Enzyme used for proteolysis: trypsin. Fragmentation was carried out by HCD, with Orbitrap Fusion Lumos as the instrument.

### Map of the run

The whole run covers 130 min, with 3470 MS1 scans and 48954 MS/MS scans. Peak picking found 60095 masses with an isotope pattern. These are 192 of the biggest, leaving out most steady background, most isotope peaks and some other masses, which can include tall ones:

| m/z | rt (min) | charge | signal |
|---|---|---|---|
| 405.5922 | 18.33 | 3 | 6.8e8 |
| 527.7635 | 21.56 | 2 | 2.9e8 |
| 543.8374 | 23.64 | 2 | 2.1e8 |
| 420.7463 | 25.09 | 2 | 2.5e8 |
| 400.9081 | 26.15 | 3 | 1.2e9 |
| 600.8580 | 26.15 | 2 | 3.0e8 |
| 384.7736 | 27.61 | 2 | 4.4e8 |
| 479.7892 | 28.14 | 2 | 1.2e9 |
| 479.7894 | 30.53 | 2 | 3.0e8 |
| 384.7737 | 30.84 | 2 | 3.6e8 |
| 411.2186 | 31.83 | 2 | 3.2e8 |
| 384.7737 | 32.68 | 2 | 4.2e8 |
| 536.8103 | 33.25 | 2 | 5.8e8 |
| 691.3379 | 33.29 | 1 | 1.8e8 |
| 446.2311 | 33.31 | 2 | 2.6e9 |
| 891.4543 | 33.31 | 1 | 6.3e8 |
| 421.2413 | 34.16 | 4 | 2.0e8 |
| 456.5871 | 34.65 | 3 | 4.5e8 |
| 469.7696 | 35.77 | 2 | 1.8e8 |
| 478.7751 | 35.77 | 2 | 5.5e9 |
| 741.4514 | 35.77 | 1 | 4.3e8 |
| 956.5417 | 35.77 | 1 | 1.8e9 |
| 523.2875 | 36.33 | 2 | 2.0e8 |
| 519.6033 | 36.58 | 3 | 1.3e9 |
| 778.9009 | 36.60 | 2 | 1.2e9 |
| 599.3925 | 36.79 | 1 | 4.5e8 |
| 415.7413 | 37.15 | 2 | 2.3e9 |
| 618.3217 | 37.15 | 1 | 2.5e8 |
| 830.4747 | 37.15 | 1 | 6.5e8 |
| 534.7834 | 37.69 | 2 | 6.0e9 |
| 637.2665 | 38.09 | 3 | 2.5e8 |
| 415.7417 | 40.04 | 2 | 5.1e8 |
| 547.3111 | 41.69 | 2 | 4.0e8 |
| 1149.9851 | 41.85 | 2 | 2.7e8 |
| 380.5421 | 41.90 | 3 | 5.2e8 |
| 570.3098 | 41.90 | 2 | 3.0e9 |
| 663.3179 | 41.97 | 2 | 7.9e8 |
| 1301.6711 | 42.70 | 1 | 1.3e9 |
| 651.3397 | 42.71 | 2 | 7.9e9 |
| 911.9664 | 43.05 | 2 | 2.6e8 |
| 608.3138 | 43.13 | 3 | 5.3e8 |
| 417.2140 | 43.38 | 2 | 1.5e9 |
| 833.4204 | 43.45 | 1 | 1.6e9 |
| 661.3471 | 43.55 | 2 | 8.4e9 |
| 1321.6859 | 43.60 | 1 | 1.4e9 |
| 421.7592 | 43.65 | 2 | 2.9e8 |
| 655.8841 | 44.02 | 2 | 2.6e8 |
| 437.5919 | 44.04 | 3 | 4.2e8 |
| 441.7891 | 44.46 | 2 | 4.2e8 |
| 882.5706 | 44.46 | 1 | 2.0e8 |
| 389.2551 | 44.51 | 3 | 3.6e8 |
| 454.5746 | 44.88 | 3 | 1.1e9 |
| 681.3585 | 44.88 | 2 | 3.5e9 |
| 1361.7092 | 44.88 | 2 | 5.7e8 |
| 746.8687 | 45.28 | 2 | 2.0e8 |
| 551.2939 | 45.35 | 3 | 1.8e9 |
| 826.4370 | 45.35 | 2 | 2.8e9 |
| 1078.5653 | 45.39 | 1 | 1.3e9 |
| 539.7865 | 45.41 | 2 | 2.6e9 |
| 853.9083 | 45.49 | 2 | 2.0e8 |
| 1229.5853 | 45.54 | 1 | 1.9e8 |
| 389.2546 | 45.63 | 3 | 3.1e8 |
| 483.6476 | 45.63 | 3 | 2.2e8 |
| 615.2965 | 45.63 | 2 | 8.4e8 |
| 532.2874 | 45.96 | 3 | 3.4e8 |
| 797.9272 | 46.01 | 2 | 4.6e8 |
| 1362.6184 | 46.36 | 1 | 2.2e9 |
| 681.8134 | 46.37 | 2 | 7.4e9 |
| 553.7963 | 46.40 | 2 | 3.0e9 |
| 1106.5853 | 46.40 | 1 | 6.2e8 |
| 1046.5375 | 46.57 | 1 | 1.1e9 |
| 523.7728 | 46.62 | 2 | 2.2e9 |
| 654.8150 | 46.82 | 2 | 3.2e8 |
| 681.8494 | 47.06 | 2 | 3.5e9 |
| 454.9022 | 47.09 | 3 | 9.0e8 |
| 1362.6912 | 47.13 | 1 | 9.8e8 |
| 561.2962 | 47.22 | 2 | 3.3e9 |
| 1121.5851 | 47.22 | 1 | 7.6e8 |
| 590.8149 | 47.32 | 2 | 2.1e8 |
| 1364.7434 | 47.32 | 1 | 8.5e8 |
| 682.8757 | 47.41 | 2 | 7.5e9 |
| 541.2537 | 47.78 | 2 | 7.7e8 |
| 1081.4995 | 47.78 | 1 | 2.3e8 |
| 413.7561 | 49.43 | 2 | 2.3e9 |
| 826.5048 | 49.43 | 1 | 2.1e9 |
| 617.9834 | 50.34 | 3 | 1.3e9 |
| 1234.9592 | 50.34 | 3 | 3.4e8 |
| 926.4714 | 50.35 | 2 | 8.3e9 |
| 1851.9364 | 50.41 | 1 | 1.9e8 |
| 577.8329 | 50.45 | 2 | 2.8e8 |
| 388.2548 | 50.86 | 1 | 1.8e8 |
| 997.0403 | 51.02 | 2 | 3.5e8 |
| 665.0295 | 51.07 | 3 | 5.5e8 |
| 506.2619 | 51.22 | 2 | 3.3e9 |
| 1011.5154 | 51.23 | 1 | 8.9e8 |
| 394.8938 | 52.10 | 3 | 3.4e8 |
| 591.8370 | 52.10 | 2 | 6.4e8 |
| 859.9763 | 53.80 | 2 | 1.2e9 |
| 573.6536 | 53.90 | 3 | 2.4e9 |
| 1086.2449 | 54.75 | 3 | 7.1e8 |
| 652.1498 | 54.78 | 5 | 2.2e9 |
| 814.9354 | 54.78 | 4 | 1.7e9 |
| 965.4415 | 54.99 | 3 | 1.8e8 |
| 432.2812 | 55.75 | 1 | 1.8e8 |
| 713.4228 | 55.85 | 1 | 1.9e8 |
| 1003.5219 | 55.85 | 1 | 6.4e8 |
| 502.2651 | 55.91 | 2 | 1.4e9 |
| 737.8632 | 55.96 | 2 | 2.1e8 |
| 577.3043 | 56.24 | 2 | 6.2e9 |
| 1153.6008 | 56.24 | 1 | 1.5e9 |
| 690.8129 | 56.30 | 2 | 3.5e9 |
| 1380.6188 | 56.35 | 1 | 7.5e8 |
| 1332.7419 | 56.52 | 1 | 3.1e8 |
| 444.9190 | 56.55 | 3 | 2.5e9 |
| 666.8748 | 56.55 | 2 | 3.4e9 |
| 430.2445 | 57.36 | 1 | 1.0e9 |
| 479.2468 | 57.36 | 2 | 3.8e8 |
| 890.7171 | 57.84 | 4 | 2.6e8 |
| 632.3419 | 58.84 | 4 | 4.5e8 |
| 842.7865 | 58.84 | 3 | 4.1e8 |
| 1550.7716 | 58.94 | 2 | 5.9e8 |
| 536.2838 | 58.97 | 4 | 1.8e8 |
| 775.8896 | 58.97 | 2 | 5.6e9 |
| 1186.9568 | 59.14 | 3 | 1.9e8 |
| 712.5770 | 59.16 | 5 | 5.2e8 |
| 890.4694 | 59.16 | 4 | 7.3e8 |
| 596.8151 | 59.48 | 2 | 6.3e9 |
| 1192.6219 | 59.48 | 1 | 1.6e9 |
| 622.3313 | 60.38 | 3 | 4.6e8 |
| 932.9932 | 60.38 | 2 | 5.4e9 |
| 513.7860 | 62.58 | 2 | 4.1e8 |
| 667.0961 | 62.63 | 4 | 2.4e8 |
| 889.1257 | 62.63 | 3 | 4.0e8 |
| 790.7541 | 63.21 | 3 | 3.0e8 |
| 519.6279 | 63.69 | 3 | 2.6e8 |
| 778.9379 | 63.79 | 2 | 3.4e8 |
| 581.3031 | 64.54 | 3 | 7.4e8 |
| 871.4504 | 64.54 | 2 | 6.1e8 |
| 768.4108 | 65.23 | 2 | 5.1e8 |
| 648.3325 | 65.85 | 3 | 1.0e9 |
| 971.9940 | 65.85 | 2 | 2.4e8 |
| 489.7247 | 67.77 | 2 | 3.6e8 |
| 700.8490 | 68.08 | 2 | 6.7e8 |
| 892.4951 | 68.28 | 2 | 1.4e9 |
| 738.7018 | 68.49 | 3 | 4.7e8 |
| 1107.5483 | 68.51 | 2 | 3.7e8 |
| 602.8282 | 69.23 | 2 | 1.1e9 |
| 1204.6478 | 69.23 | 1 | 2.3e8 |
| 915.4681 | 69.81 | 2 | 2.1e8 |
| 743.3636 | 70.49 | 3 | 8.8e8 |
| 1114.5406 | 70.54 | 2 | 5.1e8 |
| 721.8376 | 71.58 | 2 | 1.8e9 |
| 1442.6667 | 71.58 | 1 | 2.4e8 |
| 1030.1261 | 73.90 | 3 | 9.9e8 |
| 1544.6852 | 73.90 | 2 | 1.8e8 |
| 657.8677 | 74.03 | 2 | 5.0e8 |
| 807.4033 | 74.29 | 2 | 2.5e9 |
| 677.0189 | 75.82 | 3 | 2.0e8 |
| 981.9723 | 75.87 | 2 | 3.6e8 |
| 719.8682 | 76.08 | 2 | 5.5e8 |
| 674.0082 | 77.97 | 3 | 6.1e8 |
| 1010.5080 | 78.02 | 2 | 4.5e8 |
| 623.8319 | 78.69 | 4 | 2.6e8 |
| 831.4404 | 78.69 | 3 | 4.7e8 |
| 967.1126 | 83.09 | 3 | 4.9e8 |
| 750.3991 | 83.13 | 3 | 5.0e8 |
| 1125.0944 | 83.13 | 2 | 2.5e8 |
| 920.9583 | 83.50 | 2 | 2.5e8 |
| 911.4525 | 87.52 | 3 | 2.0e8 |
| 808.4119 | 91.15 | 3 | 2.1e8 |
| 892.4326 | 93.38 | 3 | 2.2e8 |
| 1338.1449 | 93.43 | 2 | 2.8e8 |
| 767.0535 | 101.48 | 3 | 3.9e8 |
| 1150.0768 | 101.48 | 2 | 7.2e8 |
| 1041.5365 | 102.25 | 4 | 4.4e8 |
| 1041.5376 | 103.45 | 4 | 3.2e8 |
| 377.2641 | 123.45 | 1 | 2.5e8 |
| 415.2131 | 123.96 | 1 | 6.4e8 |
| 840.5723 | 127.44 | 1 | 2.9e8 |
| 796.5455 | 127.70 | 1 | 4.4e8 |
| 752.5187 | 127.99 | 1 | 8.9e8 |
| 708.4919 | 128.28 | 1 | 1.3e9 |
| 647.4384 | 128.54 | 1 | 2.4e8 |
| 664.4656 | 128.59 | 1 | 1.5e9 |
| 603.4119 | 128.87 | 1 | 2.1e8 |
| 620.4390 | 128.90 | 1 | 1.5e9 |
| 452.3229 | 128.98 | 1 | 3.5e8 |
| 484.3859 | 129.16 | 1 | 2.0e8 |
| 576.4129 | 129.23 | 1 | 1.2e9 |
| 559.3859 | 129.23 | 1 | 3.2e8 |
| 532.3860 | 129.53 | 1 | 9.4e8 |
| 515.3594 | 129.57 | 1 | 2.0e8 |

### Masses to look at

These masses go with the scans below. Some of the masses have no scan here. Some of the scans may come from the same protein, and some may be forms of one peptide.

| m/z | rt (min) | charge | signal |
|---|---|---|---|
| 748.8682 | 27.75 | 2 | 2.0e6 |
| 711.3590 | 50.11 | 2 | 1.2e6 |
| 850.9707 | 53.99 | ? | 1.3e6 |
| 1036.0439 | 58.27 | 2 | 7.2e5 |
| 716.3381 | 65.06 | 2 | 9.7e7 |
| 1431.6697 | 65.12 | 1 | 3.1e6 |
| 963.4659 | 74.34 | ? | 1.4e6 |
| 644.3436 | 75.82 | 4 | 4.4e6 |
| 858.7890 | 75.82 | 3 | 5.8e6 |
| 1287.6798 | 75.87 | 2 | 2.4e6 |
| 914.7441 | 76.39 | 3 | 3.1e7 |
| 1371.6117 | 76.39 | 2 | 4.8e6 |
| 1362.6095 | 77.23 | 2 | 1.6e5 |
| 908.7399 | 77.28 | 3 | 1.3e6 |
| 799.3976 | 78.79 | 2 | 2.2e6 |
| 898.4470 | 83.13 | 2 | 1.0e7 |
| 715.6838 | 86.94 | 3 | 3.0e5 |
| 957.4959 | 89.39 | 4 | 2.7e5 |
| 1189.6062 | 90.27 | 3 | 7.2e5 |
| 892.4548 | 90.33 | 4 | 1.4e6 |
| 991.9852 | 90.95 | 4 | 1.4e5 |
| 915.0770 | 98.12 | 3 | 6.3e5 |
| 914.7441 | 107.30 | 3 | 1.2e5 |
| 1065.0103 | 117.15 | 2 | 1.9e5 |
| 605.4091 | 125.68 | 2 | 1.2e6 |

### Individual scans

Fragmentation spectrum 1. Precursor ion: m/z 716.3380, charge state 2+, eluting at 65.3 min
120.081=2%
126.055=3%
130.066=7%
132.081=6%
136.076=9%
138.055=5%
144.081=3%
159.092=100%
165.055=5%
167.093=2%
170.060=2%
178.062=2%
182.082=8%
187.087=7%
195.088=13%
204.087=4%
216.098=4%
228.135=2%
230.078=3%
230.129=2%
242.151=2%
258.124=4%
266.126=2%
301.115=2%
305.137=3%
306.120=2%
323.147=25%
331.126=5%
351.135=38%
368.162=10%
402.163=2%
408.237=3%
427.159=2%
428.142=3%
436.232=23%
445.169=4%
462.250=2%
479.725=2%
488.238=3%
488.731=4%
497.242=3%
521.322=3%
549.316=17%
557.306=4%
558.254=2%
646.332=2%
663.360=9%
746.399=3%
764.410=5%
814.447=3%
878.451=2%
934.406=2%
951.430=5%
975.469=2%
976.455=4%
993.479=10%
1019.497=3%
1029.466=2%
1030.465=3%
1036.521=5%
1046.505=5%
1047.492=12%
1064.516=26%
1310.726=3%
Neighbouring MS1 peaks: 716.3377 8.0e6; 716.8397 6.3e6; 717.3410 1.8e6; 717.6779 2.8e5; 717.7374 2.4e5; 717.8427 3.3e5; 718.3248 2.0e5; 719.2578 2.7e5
Peak labels:
159.09	imm. W
1064.52	b10
323.15	b3
436.23	b4
549.32	b5
195.09	b2
1047.49	b10-17
368.16	y2
993.48	b9
663.36	b6
136.08	imm. Y
182.08	y1
1036.52	a10
764.41	b7
331.13	internal TND
1046.51	b10-18
976.46	b9-17
258.12	internal AW
216.10	internal NT
445.17	internal NTND
488.73	b9-17^2+
497.24	b9^2+
408.24	a4
230.08	internal ND
521.32	a5
488.24	b9-18^2+
746.40	b7-18
305.14	b3-18
301.12	internal NDA
230.13	internal AW-28
878.45	b8
167.09	a2
975.47	b9-18
242.15	internal QI
646.33	b6-17
266.13	internal HQ
402.16	internal TNDA
228.14	internal LN
306.12	b3-17
Candidate sequences:
1. GHQILNTNDAWY | 99%

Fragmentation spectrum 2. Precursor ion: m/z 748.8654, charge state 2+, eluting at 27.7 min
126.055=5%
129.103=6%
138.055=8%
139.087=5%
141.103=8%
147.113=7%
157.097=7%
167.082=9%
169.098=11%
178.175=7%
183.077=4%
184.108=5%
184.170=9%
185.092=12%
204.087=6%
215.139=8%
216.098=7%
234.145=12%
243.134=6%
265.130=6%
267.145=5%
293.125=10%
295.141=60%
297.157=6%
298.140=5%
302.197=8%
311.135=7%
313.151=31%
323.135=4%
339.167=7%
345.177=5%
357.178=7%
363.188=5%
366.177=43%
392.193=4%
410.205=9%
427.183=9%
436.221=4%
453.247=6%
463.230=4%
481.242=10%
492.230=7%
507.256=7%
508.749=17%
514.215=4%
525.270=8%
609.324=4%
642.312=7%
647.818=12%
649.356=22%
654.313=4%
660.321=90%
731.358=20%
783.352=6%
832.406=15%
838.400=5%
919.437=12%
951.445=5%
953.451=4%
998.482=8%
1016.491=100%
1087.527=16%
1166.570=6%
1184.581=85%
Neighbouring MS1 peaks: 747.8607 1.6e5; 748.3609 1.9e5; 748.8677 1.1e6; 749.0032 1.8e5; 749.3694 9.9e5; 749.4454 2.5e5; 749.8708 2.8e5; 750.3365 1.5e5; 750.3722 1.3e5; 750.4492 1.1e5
Peak labels:
1016.49	y10
660.32	y6
1184.58	y12
295.14	b3-18
313.15	b3
731.36	y7
508.75	y10^2+
1087.53	y11
832.41	y8
919.44	y9
185.09	b2
647.82	y13-18^2+
234.15	y2
169.10	internal PA
481.24	b5
410.21	b4
167.08	b2-18
427.18	internal PAEE
141.10	internal PA-28
998.48	y10-18
525.27	internal PAPSTA
157.10	a2
216.10	internal SQ
492.23	y4
357.18	y7-18^2+
642.31	y6-18
147.11	y1
453.25	a5
129.10	y1-18
297.16	internal QPA
1166.57	y12-18
298.14	internal PAE
363.19	y3
345.18	y3-18
463.23	b5-18
514.22	internal PAEES
392.19	b4-18
Candidate sequences:
1. PSQPAPSTAPAEESK | 99%

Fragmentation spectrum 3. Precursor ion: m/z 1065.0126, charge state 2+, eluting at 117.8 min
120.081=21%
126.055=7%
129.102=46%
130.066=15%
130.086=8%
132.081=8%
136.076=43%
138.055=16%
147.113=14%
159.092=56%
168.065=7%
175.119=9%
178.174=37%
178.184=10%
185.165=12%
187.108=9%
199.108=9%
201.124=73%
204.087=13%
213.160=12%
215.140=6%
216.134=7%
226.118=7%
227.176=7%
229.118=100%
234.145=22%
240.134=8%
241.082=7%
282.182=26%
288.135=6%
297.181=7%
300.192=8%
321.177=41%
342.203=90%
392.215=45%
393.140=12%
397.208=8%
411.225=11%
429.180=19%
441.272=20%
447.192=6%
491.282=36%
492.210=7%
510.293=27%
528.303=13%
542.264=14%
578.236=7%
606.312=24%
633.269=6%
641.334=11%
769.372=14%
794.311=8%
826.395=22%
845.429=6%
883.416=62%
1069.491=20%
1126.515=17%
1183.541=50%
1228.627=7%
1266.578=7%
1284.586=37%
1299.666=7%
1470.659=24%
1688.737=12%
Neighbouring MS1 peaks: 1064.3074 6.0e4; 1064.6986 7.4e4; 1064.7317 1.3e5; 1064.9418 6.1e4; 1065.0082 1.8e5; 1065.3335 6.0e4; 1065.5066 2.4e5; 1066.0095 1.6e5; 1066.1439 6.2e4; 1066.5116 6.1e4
Peak labels:
229.12	b2
342.20	b3
201.12	a2
883.42	y9
159.09	imm. W
1183.54	y12
129.10	y1-18
392.22	y4
136.08	imm. Y
321.18	y3
1284.59	y13
491.28	y5
510.29	b5-18
282.18	internal IVS-18
1470.66	y14
606.31	y6
234.15	y2
826.40	y8
441.27	b4
1069.49	y10
1126.52	y11
769.37	y7
147.11	y1
528.30	b5
1688.74	y16
185.17	internal IV-28
393.14	internal GGYD
213.16	internal IV
641.33	b6-18
187.11	internal VS
300.19	internal IVS
130.09	y1-17
216.13	y2-18
1266.58	y13-18
227.18	internal II
288.14	internal WT
845.43	b7
Candidate sequences:
1. DIIVSMWTGGWGGYDVASSK | 99%

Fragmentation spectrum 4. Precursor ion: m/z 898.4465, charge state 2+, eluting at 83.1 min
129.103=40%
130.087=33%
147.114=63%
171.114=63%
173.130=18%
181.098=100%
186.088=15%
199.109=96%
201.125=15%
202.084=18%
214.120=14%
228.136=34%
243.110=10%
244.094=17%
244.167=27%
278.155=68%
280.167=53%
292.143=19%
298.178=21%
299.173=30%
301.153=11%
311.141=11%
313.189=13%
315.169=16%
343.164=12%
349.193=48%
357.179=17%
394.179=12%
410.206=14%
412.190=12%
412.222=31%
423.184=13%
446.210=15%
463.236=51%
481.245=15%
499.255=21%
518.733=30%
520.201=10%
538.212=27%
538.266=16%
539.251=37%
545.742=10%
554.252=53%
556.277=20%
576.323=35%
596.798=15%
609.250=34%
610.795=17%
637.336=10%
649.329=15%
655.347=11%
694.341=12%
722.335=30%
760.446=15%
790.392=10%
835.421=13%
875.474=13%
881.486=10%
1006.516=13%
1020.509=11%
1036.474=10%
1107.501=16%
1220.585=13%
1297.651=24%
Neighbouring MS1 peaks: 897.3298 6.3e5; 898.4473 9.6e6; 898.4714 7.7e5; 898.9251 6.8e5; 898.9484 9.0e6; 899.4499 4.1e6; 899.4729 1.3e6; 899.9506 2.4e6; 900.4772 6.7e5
Peak labels:
181.10	b2-18
199.11	b2
278.16	y2
147.11	y1
171.11	a2
280.17	b3-18
554.25	b11^2+
463.24	y4
349.19	y3
129.10	y1-18
576.32	y5
609.25	internal PGHMDA
228.14	internal LN
130.09	y1-17
412.22	b4
299.17	internal LNA
518.73	b10^2+
538.21	internal PGHMD
1297.65	y12
499.26	b5
298.18	b3
292.14	internal PGH
173.13	internal TV-28
202.08	internal NS
610.80	b12^2+
1107.50	b11
315.17	internal TVN
446.21	y4-17
760.45	y7
201.13	internal TV
649.33	y12^2+
481.25	b5-18
186.09	internal NA
214.12	internal VN
423.18	internal PGHM
1220.59	b12
1006.52	y9
875.47	y8
301.15	internal VNS
545.74	b11-17^2+
790.39	b8
Candidate sequences:
1. PTVNSPGHMDAILNAMK | 98%

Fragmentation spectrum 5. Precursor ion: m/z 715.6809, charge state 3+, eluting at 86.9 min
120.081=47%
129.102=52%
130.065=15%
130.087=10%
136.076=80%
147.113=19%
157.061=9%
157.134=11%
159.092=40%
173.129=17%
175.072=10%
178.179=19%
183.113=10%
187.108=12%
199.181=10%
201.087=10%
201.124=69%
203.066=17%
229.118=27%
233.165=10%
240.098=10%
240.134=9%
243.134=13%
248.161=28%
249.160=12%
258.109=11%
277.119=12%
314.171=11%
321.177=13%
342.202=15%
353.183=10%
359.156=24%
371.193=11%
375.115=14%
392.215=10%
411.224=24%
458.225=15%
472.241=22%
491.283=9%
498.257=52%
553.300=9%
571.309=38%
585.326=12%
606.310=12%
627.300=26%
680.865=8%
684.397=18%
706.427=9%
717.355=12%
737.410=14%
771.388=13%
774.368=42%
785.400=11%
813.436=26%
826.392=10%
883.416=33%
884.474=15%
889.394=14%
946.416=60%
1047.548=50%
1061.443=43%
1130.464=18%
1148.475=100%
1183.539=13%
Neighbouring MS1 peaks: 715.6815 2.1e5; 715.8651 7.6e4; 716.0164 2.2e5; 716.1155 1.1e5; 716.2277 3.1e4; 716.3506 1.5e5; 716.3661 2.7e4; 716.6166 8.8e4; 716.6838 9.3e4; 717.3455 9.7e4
Relative to scan 3, this peptide measures about 16.01 Da heavier. Shared peaks include that scan's y1, y3, y4, y5, y6, y8, y9 and y12.
Peak labels:
136.08	imm. Y
201.12	a2
129.10	y1-18
159.09	imm. W
883.42	y9
229.12	b2
147.11	y1
342.20	b3
321.18	y3
1183.54	y12
606.31	y6
392.22	y4
130.09	y1-17
826.39	y8
491.28	y5
Candidate sequences:
1. DIIVSM[+15.9949]WTGGWGGYDVASSK | 90%

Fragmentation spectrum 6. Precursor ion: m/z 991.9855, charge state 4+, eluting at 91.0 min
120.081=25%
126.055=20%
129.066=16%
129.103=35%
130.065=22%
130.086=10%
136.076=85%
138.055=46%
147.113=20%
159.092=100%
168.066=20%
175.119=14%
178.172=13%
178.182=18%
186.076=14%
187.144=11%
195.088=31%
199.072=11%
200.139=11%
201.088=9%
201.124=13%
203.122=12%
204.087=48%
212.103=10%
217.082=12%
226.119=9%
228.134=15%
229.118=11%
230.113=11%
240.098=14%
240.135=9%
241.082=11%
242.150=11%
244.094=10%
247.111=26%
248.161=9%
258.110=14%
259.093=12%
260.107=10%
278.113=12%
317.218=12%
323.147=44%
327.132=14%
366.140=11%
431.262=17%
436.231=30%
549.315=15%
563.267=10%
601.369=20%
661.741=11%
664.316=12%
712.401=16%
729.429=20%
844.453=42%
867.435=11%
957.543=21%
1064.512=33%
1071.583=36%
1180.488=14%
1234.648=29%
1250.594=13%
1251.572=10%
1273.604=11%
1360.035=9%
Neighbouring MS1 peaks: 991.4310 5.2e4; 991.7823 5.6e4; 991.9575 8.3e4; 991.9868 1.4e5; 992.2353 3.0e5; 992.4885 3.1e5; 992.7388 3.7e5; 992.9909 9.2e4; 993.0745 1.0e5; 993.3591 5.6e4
Peak labels:
159.09	imm. W
136.08	imm. Y
323.15	b3
844.45	y8
1071.58	y10
129.10	y1-18
1064.51	b10
195.09	b2
436.23	b4
1234.65	y11
957.54	y9
729.43	y7
601.37	y6
147.11	y1
431.26	y4
712.40	y7-17
228.13	internal LN
549.32	b5
201.12	internal LD-28
1250.59	b11
317.22	y3
278.11	internal YN
200.14	internal LN-28
229.12	internal LD
1273.60	b34^3+
242.15	internal QI
130.09	y1-17
244.09	internal DQ
Candidate sequences:
1. GHQILNTNDAWYYVLGRN[+0.9840]ADGQGWYNLDQGLNGIK | 40%
2. GHQILNTNDAWYYVLGRNADGQGWYNLDQGLNGIK selected as M+1 | 40%
3. GHQILNTNDAWYYVLGRNADGQ[+0.9840]GWYNLDQGLNGIK | 10%
Either deamidation, or the instrument picked a heavier isotope.

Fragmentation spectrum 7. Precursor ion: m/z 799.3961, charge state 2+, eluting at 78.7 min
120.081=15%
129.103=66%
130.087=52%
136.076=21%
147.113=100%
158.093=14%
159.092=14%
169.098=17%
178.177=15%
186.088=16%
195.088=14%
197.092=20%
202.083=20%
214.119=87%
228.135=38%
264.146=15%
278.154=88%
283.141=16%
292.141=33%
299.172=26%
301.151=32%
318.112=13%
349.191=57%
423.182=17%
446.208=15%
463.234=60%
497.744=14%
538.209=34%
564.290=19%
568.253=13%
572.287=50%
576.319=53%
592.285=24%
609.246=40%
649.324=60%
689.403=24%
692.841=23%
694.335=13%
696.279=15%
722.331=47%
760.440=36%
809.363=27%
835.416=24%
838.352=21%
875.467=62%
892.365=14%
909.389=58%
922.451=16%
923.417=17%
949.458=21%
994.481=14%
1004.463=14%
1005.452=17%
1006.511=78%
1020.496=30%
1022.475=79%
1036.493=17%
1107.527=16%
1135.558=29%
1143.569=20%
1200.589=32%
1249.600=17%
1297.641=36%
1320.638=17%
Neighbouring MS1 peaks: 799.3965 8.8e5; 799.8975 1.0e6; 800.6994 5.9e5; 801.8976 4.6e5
Relative to scan 4, the neutral mass is about 198.10 Da lighter. Recurring here: that scan's y3, y4, y5, y7, y8, y9, y12 and y12^2+. Moved by the same mass: that scan's b4 to 214.12 (b2 here), b5 to 301.15 (b3 here), b8 to 592.29 (b6 here), b11 to 909.39 (b9 here), b12 to 1022.48 (b10 here).
Peak labels:
147.11	y1
278.15	y2
214.12	b2
1022.48	b10
1006.51	y9
129.10	y1-18
875.47	y8
649.32	y12^2+
463.23	y4
909.39	b9
349.19	y3
576.32	y5
130.09	y1-17
572.29	y10^2+
609.25	internal PGHMDA
228.14	internal LN
1297.64	y12
760.44	y7
538.21	internal PGHMD
292.14	internal PGH
301.15	b3
1200.59	y11
1135.56	b11
299.17	internal LNA
592.29	b6
689.40	y6
692.84	y13^2+
838.35	b8
202.08	internal NS
197.09	b2-17
1143.57	y10
564.29	a6
1320.64	b13
423.18	internal PGHM
1249.60	b12
1005.45	b10-17
186.09	internal NA
283.14	b3-18
446.21	y4-17
994.48	a10
1004.46	b10-18
195.09	internal GH
892.37	b9-17
158.09	internal NA-28
318.11	internal MDA
Candidate sequences:
1. VNSPGHMDAILNAMK | 99%

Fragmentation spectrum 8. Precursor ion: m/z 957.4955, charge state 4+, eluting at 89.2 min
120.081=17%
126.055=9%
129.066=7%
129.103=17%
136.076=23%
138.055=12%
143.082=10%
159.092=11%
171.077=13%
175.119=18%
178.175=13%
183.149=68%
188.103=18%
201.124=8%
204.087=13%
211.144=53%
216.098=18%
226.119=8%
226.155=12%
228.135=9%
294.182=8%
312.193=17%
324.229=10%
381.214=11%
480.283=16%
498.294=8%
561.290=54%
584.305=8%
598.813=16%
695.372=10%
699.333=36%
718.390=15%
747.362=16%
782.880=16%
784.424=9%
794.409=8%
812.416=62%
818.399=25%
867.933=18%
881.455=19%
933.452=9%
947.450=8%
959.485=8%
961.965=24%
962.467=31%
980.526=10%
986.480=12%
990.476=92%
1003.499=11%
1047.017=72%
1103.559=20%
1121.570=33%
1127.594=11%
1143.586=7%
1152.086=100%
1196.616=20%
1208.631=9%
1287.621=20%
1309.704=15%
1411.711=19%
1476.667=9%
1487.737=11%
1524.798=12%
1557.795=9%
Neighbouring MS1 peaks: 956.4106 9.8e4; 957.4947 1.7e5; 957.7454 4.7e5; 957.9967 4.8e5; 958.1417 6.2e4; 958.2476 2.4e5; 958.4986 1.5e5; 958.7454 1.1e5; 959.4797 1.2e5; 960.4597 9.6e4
Peak labels:
1152.09	y22^2+
990.48	y19^2+
1047.02	y20^2+
183.15	internal PI-28
561.29	y10^2+
211.14	internal PI
1121.57	y10
962.47	y18^2+ M+1
818.40	y15^2+
961.97	y18^2+
136.08	imm. Y
1103.56	y21^2+
1411.71	b14
188.10	a2
175.12	y1
867.93	y16^2+
216.10	b2
312.19	internal TPI
782.88	y14^2+
747.36	y13^2+
226.16	internal PK
1524.80	b15
1487.74	b30-17^2+
159.09	imm. W
1003.50	y9-17
143.08	internal AA
695.37	b7-18
324.23	internal IPI
228.14	internal IGG
1208.63	y23^2+
1557.80	y30^2+
933.45	y17^2+
584.31	internal PKTEGA
294.18	internal TPI-18
498.29	internal PITSV
129.07	internal GA
Candidate sequences:
1. NTPITSVPKTEGADIPIIGGMVAAWADTPSARYSPSR | 90%

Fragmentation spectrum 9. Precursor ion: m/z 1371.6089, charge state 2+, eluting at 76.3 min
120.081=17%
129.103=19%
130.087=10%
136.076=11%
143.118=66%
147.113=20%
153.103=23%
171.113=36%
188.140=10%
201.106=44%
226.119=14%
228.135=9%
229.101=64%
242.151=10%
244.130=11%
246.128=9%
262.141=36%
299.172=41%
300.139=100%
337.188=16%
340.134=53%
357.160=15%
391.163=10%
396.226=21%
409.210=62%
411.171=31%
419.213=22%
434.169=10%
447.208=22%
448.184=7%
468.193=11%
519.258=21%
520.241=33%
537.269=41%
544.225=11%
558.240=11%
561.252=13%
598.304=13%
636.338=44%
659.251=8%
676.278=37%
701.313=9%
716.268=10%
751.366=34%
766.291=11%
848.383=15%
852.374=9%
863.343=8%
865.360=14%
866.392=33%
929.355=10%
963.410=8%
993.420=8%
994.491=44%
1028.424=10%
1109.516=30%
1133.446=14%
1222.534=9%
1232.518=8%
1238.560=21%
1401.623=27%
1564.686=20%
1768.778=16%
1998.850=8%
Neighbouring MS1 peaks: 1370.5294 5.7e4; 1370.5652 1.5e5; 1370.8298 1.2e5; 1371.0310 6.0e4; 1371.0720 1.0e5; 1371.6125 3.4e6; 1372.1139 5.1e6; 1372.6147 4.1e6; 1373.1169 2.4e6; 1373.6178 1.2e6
Peak labels:
300.14	internal PMA
143.12	a2
229.10	internal PM
409.21	y3
201.11	internal PM-28
994.49	y8
636.34	y5
299.17	b3
537.27	y4
676.28	internal PMAFND
262.14	y2
171.11	b2
751.37	y6
866.39	y7
520.24	y4-17
1109.52	y9
1401.62	y11
153.10	b2-18
447.21	internal PMAF
519.26	y4-18
396.23	b4
1238.56	y10
147.11	y1
1564.69	y12
129.10	y1-18
120.08	imm. F
1768.78	y14
357.16	internal QPM
848.38	y7-18
226.12	internal QP
598.30	b6
561.25	internal PMAFN
244.13	y2-18
136.08	imm. Y
130.09	y1-17
434.17	internal FNDG
242.15	internal LQ
391.16	internal QFD
1222.53	y20^2+
228.14	internal VQ
701.31	y11^2+
448.18	internal AFND
Candidate sequences:
1. GLQPMAFNDGFYYEDKDDVQFDK | 99%

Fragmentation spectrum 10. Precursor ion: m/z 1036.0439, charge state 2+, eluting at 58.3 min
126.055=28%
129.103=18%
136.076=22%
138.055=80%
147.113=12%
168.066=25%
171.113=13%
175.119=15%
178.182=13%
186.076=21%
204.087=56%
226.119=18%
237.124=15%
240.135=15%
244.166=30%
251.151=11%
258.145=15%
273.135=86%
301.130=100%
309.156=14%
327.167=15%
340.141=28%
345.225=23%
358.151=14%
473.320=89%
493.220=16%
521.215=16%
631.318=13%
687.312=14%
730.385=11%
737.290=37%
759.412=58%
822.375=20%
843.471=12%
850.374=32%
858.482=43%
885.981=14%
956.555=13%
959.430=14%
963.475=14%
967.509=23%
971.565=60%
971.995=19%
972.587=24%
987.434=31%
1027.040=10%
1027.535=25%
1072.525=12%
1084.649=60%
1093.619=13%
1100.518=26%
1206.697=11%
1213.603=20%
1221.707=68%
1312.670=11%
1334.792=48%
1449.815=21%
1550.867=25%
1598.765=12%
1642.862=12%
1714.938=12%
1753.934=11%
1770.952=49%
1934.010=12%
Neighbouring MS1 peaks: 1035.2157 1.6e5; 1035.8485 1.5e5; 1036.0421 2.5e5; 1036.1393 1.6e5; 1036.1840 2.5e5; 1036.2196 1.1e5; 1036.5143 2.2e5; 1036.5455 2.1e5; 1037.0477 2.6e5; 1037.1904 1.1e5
Peak labels: none made
Candidate sequences: unidentified

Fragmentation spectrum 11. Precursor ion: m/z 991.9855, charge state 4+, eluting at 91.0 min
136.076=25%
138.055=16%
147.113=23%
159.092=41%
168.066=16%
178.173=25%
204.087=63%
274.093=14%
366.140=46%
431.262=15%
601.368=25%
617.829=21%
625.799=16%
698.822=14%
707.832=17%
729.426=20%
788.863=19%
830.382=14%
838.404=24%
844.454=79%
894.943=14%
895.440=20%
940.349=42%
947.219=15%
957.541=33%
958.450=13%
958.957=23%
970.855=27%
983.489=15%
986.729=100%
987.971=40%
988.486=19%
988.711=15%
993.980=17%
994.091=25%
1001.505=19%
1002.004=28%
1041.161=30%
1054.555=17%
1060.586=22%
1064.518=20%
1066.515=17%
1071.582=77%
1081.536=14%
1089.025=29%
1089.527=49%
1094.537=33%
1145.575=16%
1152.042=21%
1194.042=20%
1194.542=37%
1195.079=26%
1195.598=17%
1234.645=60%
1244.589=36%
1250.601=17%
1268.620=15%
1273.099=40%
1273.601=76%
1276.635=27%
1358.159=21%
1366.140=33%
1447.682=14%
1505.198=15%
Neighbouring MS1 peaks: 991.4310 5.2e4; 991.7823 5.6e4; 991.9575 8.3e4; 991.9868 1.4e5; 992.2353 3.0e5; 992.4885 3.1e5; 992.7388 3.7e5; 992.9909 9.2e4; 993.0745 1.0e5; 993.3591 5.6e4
Peak labels:
844.45	y8
1071.58	y10
1273.60	b34^3+
1234.65	y11
1089.53	y20^2+ M+1
159.09	imm. W
1273.10	b23^2+
1244.59	b22^2+
957.54	y9
1094.54	b19^2+
1366.14	b24^2+
1041.16	b27^3+
1089.03	y20^2+
1002.00	b17^2+ M+1
1276.64	y23^2+
601.37	y6
136.08	imm. Y
838.40	b14^2+
147.11	y1
617.83	y11^2+
1152.04	b20^2+
1358.16	y24^2+
1064.52	b10
895.44	b15^2+ M+1
729.43	y7
1001.51	b17^2+
788.86	b13^2+
1054.56	y10-17
1250.60	b11
1145.58	y21^2+
625.80	b11^2+
431.26	y4
698.82	b12-17^2+
1447.68	b25^2+
894.94	b15^2+
Candidate sequences:
1. GHQILNTNDAWYYVLGRN[+0.9840]ADGQGWYNLDQGLNGIK | 95%

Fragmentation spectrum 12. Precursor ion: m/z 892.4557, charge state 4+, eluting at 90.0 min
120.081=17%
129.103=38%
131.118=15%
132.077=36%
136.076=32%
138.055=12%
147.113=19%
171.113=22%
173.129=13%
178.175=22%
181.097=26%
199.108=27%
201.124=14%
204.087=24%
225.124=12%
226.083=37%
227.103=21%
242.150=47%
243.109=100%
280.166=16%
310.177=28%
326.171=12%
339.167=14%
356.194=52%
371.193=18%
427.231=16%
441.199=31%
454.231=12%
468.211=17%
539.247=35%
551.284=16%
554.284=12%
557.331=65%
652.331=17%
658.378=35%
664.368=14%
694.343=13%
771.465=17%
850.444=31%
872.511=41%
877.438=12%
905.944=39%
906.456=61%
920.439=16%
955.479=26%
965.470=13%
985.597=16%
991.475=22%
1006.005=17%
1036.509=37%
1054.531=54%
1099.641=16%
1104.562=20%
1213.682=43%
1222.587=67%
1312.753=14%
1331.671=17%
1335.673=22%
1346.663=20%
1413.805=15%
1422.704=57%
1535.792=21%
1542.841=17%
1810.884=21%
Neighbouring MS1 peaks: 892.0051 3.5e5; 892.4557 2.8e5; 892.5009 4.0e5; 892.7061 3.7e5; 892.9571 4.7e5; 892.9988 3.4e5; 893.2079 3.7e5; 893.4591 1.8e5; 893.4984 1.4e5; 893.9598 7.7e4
Peak labels:
243.11	b2
1222.59	y10
1422.70	y12
1054.53	y19^2+
356.19	b3
242.15	internal QL
905.94	y16^2+
129.10	y1-18
1036.51	y9
226.08	b2-17
136.08	imm. Y
441.20	internal PEVD
850.44	y7
310.18	y2
199.11	internal PT
955.48	y17^2+
181.10	internal PT-18
1335.67	y11
171.11	internal PT-28
1535.79	y13
1810.88	y16
227.10	internal PE
1346.66	b12
147.11	y1
1006.01	y18^2+
427.23	b4
339.17	b3-17
201.12	internal TV
965.47	y8
173.13	internal TV-28
694.34	y6
554.28	internal PEVDL
877.44	y15^2+
326.17	internal PEV
Candidate sequences:
1. NQLASTKYPEVDLPTVGSMLSIWADRPSAEYK | 99%

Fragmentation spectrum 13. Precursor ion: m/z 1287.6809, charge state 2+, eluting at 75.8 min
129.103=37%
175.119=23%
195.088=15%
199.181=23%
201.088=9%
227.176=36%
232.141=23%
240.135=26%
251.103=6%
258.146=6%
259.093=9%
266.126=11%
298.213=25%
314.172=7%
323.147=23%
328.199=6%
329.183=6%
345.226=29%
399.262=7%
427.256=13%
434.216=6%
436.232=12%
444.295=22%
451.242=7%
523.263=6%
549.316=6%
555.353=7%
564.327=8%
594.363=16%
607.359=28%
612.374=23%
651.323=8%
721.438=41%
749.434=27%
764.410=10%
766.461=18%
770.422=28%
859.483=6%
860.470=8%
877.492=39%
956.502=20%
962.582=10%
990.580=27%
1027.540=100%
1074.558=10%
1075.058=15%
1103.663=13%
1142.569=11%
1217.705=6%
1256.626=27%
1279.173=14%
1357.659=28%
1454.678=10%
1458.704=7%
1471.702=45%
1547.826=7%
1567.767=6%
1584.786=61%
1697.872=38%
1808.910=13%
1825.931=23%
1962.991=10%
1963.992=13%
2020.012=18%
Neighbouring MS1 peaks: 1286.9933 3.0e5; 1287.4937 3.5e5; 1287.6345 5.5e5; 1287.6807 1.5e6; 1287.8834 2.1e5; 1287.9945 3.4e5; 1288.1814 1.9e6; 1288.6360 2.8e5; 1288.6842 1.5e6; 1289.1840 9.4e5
Peak labels:
1027.54	y8
1584.79	y13
1471.70	y12
721.44	a7
877.49	b8
1697.87	y14
227.18	b2
345.23	y3
770.42	y6
607.36	y5
1357.66	y11
749.43	b7
990.58	b9
240.14	internal EK-18
298.21	b3
1825.93	y15
612.37	b6
175.12	y1
199.18	a2
232.14	y2
323.15	internal GHQ
444.30	y4
956.50	y7
2020.01	y17
594.36	b6-18
1075.06	y18^2+ M+1
195.09	internal GH
1279.17	precursor-17^2+
1963.99	y16 M+1
1808.91	y15-17
1103.66	b10
427.26	b4
436.23	internal GHQI
266.13	internal HQ
1142.57	y9
962.58	a9
1074.56	y18^2+
1962.99	y16
1454.68	y12-17
201.09	internal AE
860.47	b8-17
451.24	internal KGHQ
314.17	internal LAE
399.26	a4
1547.83	b14
555.35	b5
258.15	internal EK
328.20	y3-17
1217.71	b11
329.18	internal AEK
1567.77	y13-17
859.48	b8-18
Candidate sequences:
1. LLAEKGHQILNTNDAWYYVLGR | 99%

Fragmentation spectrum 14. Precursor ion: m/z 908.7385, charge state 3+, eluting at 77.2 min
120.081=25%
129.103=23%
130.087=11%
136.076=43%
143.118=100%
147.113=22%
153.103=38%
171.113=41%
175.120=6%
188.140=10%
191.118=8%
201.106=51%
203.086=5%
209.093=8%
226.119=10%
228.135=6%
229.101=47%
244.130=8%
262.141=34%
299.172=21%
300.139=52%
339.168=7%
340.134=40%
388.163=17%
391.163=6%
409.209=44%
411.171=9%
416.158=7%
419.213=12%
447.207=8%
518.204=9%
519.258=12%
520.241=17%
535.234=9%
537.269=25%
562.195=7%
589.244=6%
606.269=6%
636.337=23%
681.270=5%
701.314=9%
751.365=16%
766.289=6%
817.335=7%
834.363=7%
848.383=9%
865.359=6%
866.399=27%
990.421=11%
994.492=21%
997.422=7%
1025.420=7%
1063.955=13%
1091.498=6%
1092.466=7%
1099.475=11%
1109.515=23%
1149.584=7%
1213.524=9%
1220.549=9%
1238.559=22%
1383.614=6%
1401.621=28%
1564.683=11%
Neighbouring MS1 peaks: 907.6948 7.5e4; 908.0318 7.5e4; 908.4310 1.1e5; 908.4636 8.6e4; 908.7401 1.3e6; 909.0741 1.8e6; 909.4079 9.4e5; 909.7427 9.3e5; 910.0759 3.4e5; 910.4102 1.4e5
Against scan 9, this peptide measures about 18.01 Da lighter. Recurring here: scan 9's y6, y7, y8, y9, y10, y11, y11^2+ and y12. Moved by the same mass, divided by the ion's charge: that scan's y20^2+ to 1213.52.
Peak labels:
143.12	a2
300.14	internal PMA
201.11	internal PM-28
229.10	internal PM
409.21	y3
136.08	imm. Y
171.11	b2
153.10	b2-18
262.14	y2
1401.62	y11
866.40	y7
120.08	imm. F
537.27	y4
1109.52	y9
636.34	y5
129.10	y1-18
1238.56	y10
147.11	y1
299.17	b3
994.49	y8
520.24	y4-17
751.37	y6
1063.96	y17^2+
519.26	y4-18
1099.48	y18^2+
130.09	y1-17
990.42	y16^2+
1564.68	y12
226.12	internal QP
701.31	y11^2+
848.38	y7-18
1213.52	y20^2+
1220.55	y10-18
447.21	internal PMAF
244.13	y2-18
416.16	internal FND[-18.0106]G
228.14	internal VQ
1091.50	y9-18
1383.61	y11-18
391.16	internal QFD
203.09	internal MA
Candidate sequences:
1. GLQPMAFND[-18.0106]GFYYEDKDDVQFDK | 85%

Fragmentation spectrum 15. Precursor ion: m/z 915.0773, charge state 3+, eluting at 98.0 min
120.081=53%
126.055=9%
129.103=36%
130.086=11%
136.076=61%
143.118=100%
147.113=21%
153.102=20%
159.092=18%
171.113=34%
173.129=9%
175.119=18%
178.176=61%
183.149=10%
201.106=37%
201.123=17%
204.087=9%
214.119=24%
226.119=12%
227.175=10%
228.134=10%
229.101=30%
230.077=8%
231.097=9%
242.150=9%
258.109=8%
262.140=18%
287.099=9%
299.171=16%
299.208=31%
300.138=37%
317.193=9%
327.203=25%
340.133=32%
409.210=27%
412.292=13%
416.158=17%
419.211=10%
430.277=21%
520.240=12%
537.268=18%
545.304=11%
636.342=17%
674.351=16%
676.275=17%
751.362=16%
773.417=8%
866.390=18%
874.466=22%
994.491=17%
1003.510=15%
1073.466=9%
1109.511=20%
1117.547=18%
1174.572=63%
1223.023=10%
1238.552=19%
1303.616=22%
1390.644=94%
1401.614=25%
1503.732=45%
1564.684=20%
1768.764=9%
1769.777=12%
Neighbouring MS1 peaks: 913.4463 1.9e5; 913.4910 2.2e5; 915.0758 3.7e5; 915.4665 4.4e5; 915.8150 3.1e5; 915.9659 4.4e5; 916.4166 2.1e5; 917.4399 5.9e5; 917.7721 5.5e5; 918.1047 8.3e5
Peak labels:
143.12	a2
136.08	imm. Y
120.08	imm. F
300.14	internal PMA
129.10	y1-18
171.11	b2
409.21	y3
1401.61	y11
147.11	y1
1109.51	y9
1564.68	y12
153.10	b2-18
1238.55	y10
866.39	y7
262.14	y2
537.27	y4
676.28	internal PMAFND
994.49	y8
636.34	y5
299.17	b3
751.36	y6
1769.78	y14 M+1
520.24	y4-17
130.09	y1-17
287.10	internal NDG
1768.76	y14
Candidate sequences:
1. GLQPMAFNDGFYYEDKDDVQFDK selected as M+1 | 60%
2. GLQPMAFN[+0.9840]DGFYYEDKDDVQFDK | 30%
Either deamidation, or the instrument picked a heavier isotope.

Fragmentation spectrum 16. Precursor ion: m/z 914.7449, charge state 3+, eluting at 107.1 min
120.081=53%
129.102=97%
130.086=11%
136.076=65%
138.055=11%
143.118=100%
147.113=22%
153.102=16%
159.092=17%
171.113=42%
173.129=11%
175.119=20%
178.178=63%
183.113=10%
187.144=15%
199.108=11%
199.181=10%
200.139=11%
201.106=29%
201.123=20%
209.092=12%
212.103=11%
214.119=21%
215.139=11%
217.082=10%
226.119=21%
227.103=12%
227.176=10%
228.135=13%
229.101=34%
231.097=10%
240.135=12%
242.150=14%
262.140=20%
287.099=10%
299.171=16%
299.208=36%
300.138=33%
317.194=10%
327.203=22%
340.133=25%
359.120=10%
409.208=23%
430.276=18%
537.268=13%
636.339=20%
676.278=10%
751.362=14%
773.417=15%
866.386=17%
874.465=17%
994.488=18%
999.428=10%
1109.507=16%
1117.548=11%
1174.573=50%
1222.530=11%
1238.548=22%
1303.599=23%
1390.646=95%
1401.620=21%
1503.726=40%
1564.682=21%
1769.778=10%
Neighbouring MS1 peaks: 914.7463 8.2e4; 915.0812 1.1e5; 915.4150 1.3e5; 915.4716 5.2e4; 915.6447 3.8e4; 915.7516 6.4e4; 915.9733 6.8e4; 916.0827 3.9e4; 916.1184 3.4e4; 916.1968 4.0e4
The same neutral mass as scan 9, in a different charge state, but 31 min later. The peaks in common include scan 9's y6, y7, y8, y9, y10, y11, y12 and y20^2+.
Peak labels:
143.12	a2
129.10	y1-18
136.08	imm. Y
120.08	imm. F
171.11	b2
300.14	internal PMA
409.21	y3
1238.55	y10
147.11	y1
1401.62	y11
1564.68	y12
262.14	y2
636.34	y5
994.49	y8
866.39	y7
153.10	b2-18
1109.51	y9
299.17	b3
751.36	y6
537.27	y4
130.09	y1-17
1222.53	y20^2+
676.28	internal PMAFND
287.10	internal NDG
999.43	y16^2+
Candidate sequences:
1. GLQPMAFNDGFYYEDKDDVQFDK | 99%
Likely interfering peptide: GVGIISEGNETVEDIAAR, charge 2, m/z 915.47; its peaks: y1 175.12, b3 214.12, y3 317.19, b4 327.20, y4 430.28, y7 773.42, y8 874.47, y10 1117.55, y11 1174.57, y13 1390.65, y14 1503.73

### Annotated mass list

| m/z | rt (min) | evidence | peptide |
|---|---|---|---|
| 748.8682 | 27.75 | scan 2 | PSQPAPSTAPAEESK |
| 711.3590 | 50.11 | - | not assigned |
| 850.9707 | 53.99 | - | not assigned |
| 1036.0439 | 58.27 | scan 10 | not assigned |
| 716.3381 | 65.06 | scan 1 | GHQILNTNDAWY |
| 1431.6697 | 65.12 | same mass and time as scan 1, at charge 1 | GHQILNTNDAWY |
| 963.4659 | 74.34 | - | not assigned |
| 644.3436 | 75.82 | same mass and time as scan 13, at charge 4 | LLAEKGHQILNTNDAWYYVLGR |
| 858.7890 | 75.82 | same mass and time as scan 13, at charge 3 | LLAEKGHQILNTNDAWYYVLGR |
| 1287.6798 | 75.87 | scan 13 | LLAEKGHQILNTNDAWYYVLGR |
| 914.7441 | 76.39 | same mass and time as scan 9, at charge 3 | GLQPMAFNDGFYYEDKDDVQFDK |
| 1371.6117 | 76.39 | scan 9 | GLQPMAFNDGFYYEDKDDVQFDK |
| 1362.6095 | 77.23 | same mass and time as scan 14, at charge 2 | GLQPMAFND[-18.0106]GFYYEDKDDVQFDK |
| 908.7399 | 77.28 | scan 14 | GLQPMAFND[-18.0106]GFYYEDKDDVQFDK |
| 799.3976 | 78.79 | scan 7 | VNSPGHMDAILNAMK |
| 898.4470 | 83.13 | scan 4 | PTVNSPGHMDAILNAMK |
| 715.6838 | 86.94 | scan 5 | DIIVSM[+15.9949]WTGGWGGYDVASSK |
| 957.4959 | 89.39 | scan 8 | NTPITSVPKTEGADIPIIGGMVAAWADTPSARYSPSR |
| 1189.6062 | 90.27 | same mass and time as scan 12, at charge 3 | NQLASTKYPEVDLPTVGSMLSIWADRPSAEYK |
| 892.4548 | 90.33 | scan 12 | NQLASTKYPEVDLPTVGSMLSIWADRPSAEYK |
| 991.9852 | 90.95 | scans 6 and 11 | GHQILNTNDAWYYVLGRN[+0.9840]ADGQGWYNLDQGLNGIK |
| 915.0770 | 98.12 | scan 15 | GLQPMAFNDGFYYEDKDDVQFDK selected as M+1 (uncertain) |
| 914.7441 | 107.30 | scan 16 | GLQPMAFNDGFYYEDKDDVQFDK |
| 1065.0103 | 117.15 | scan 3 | DIIVSMWTGGWGGYDVASSK |
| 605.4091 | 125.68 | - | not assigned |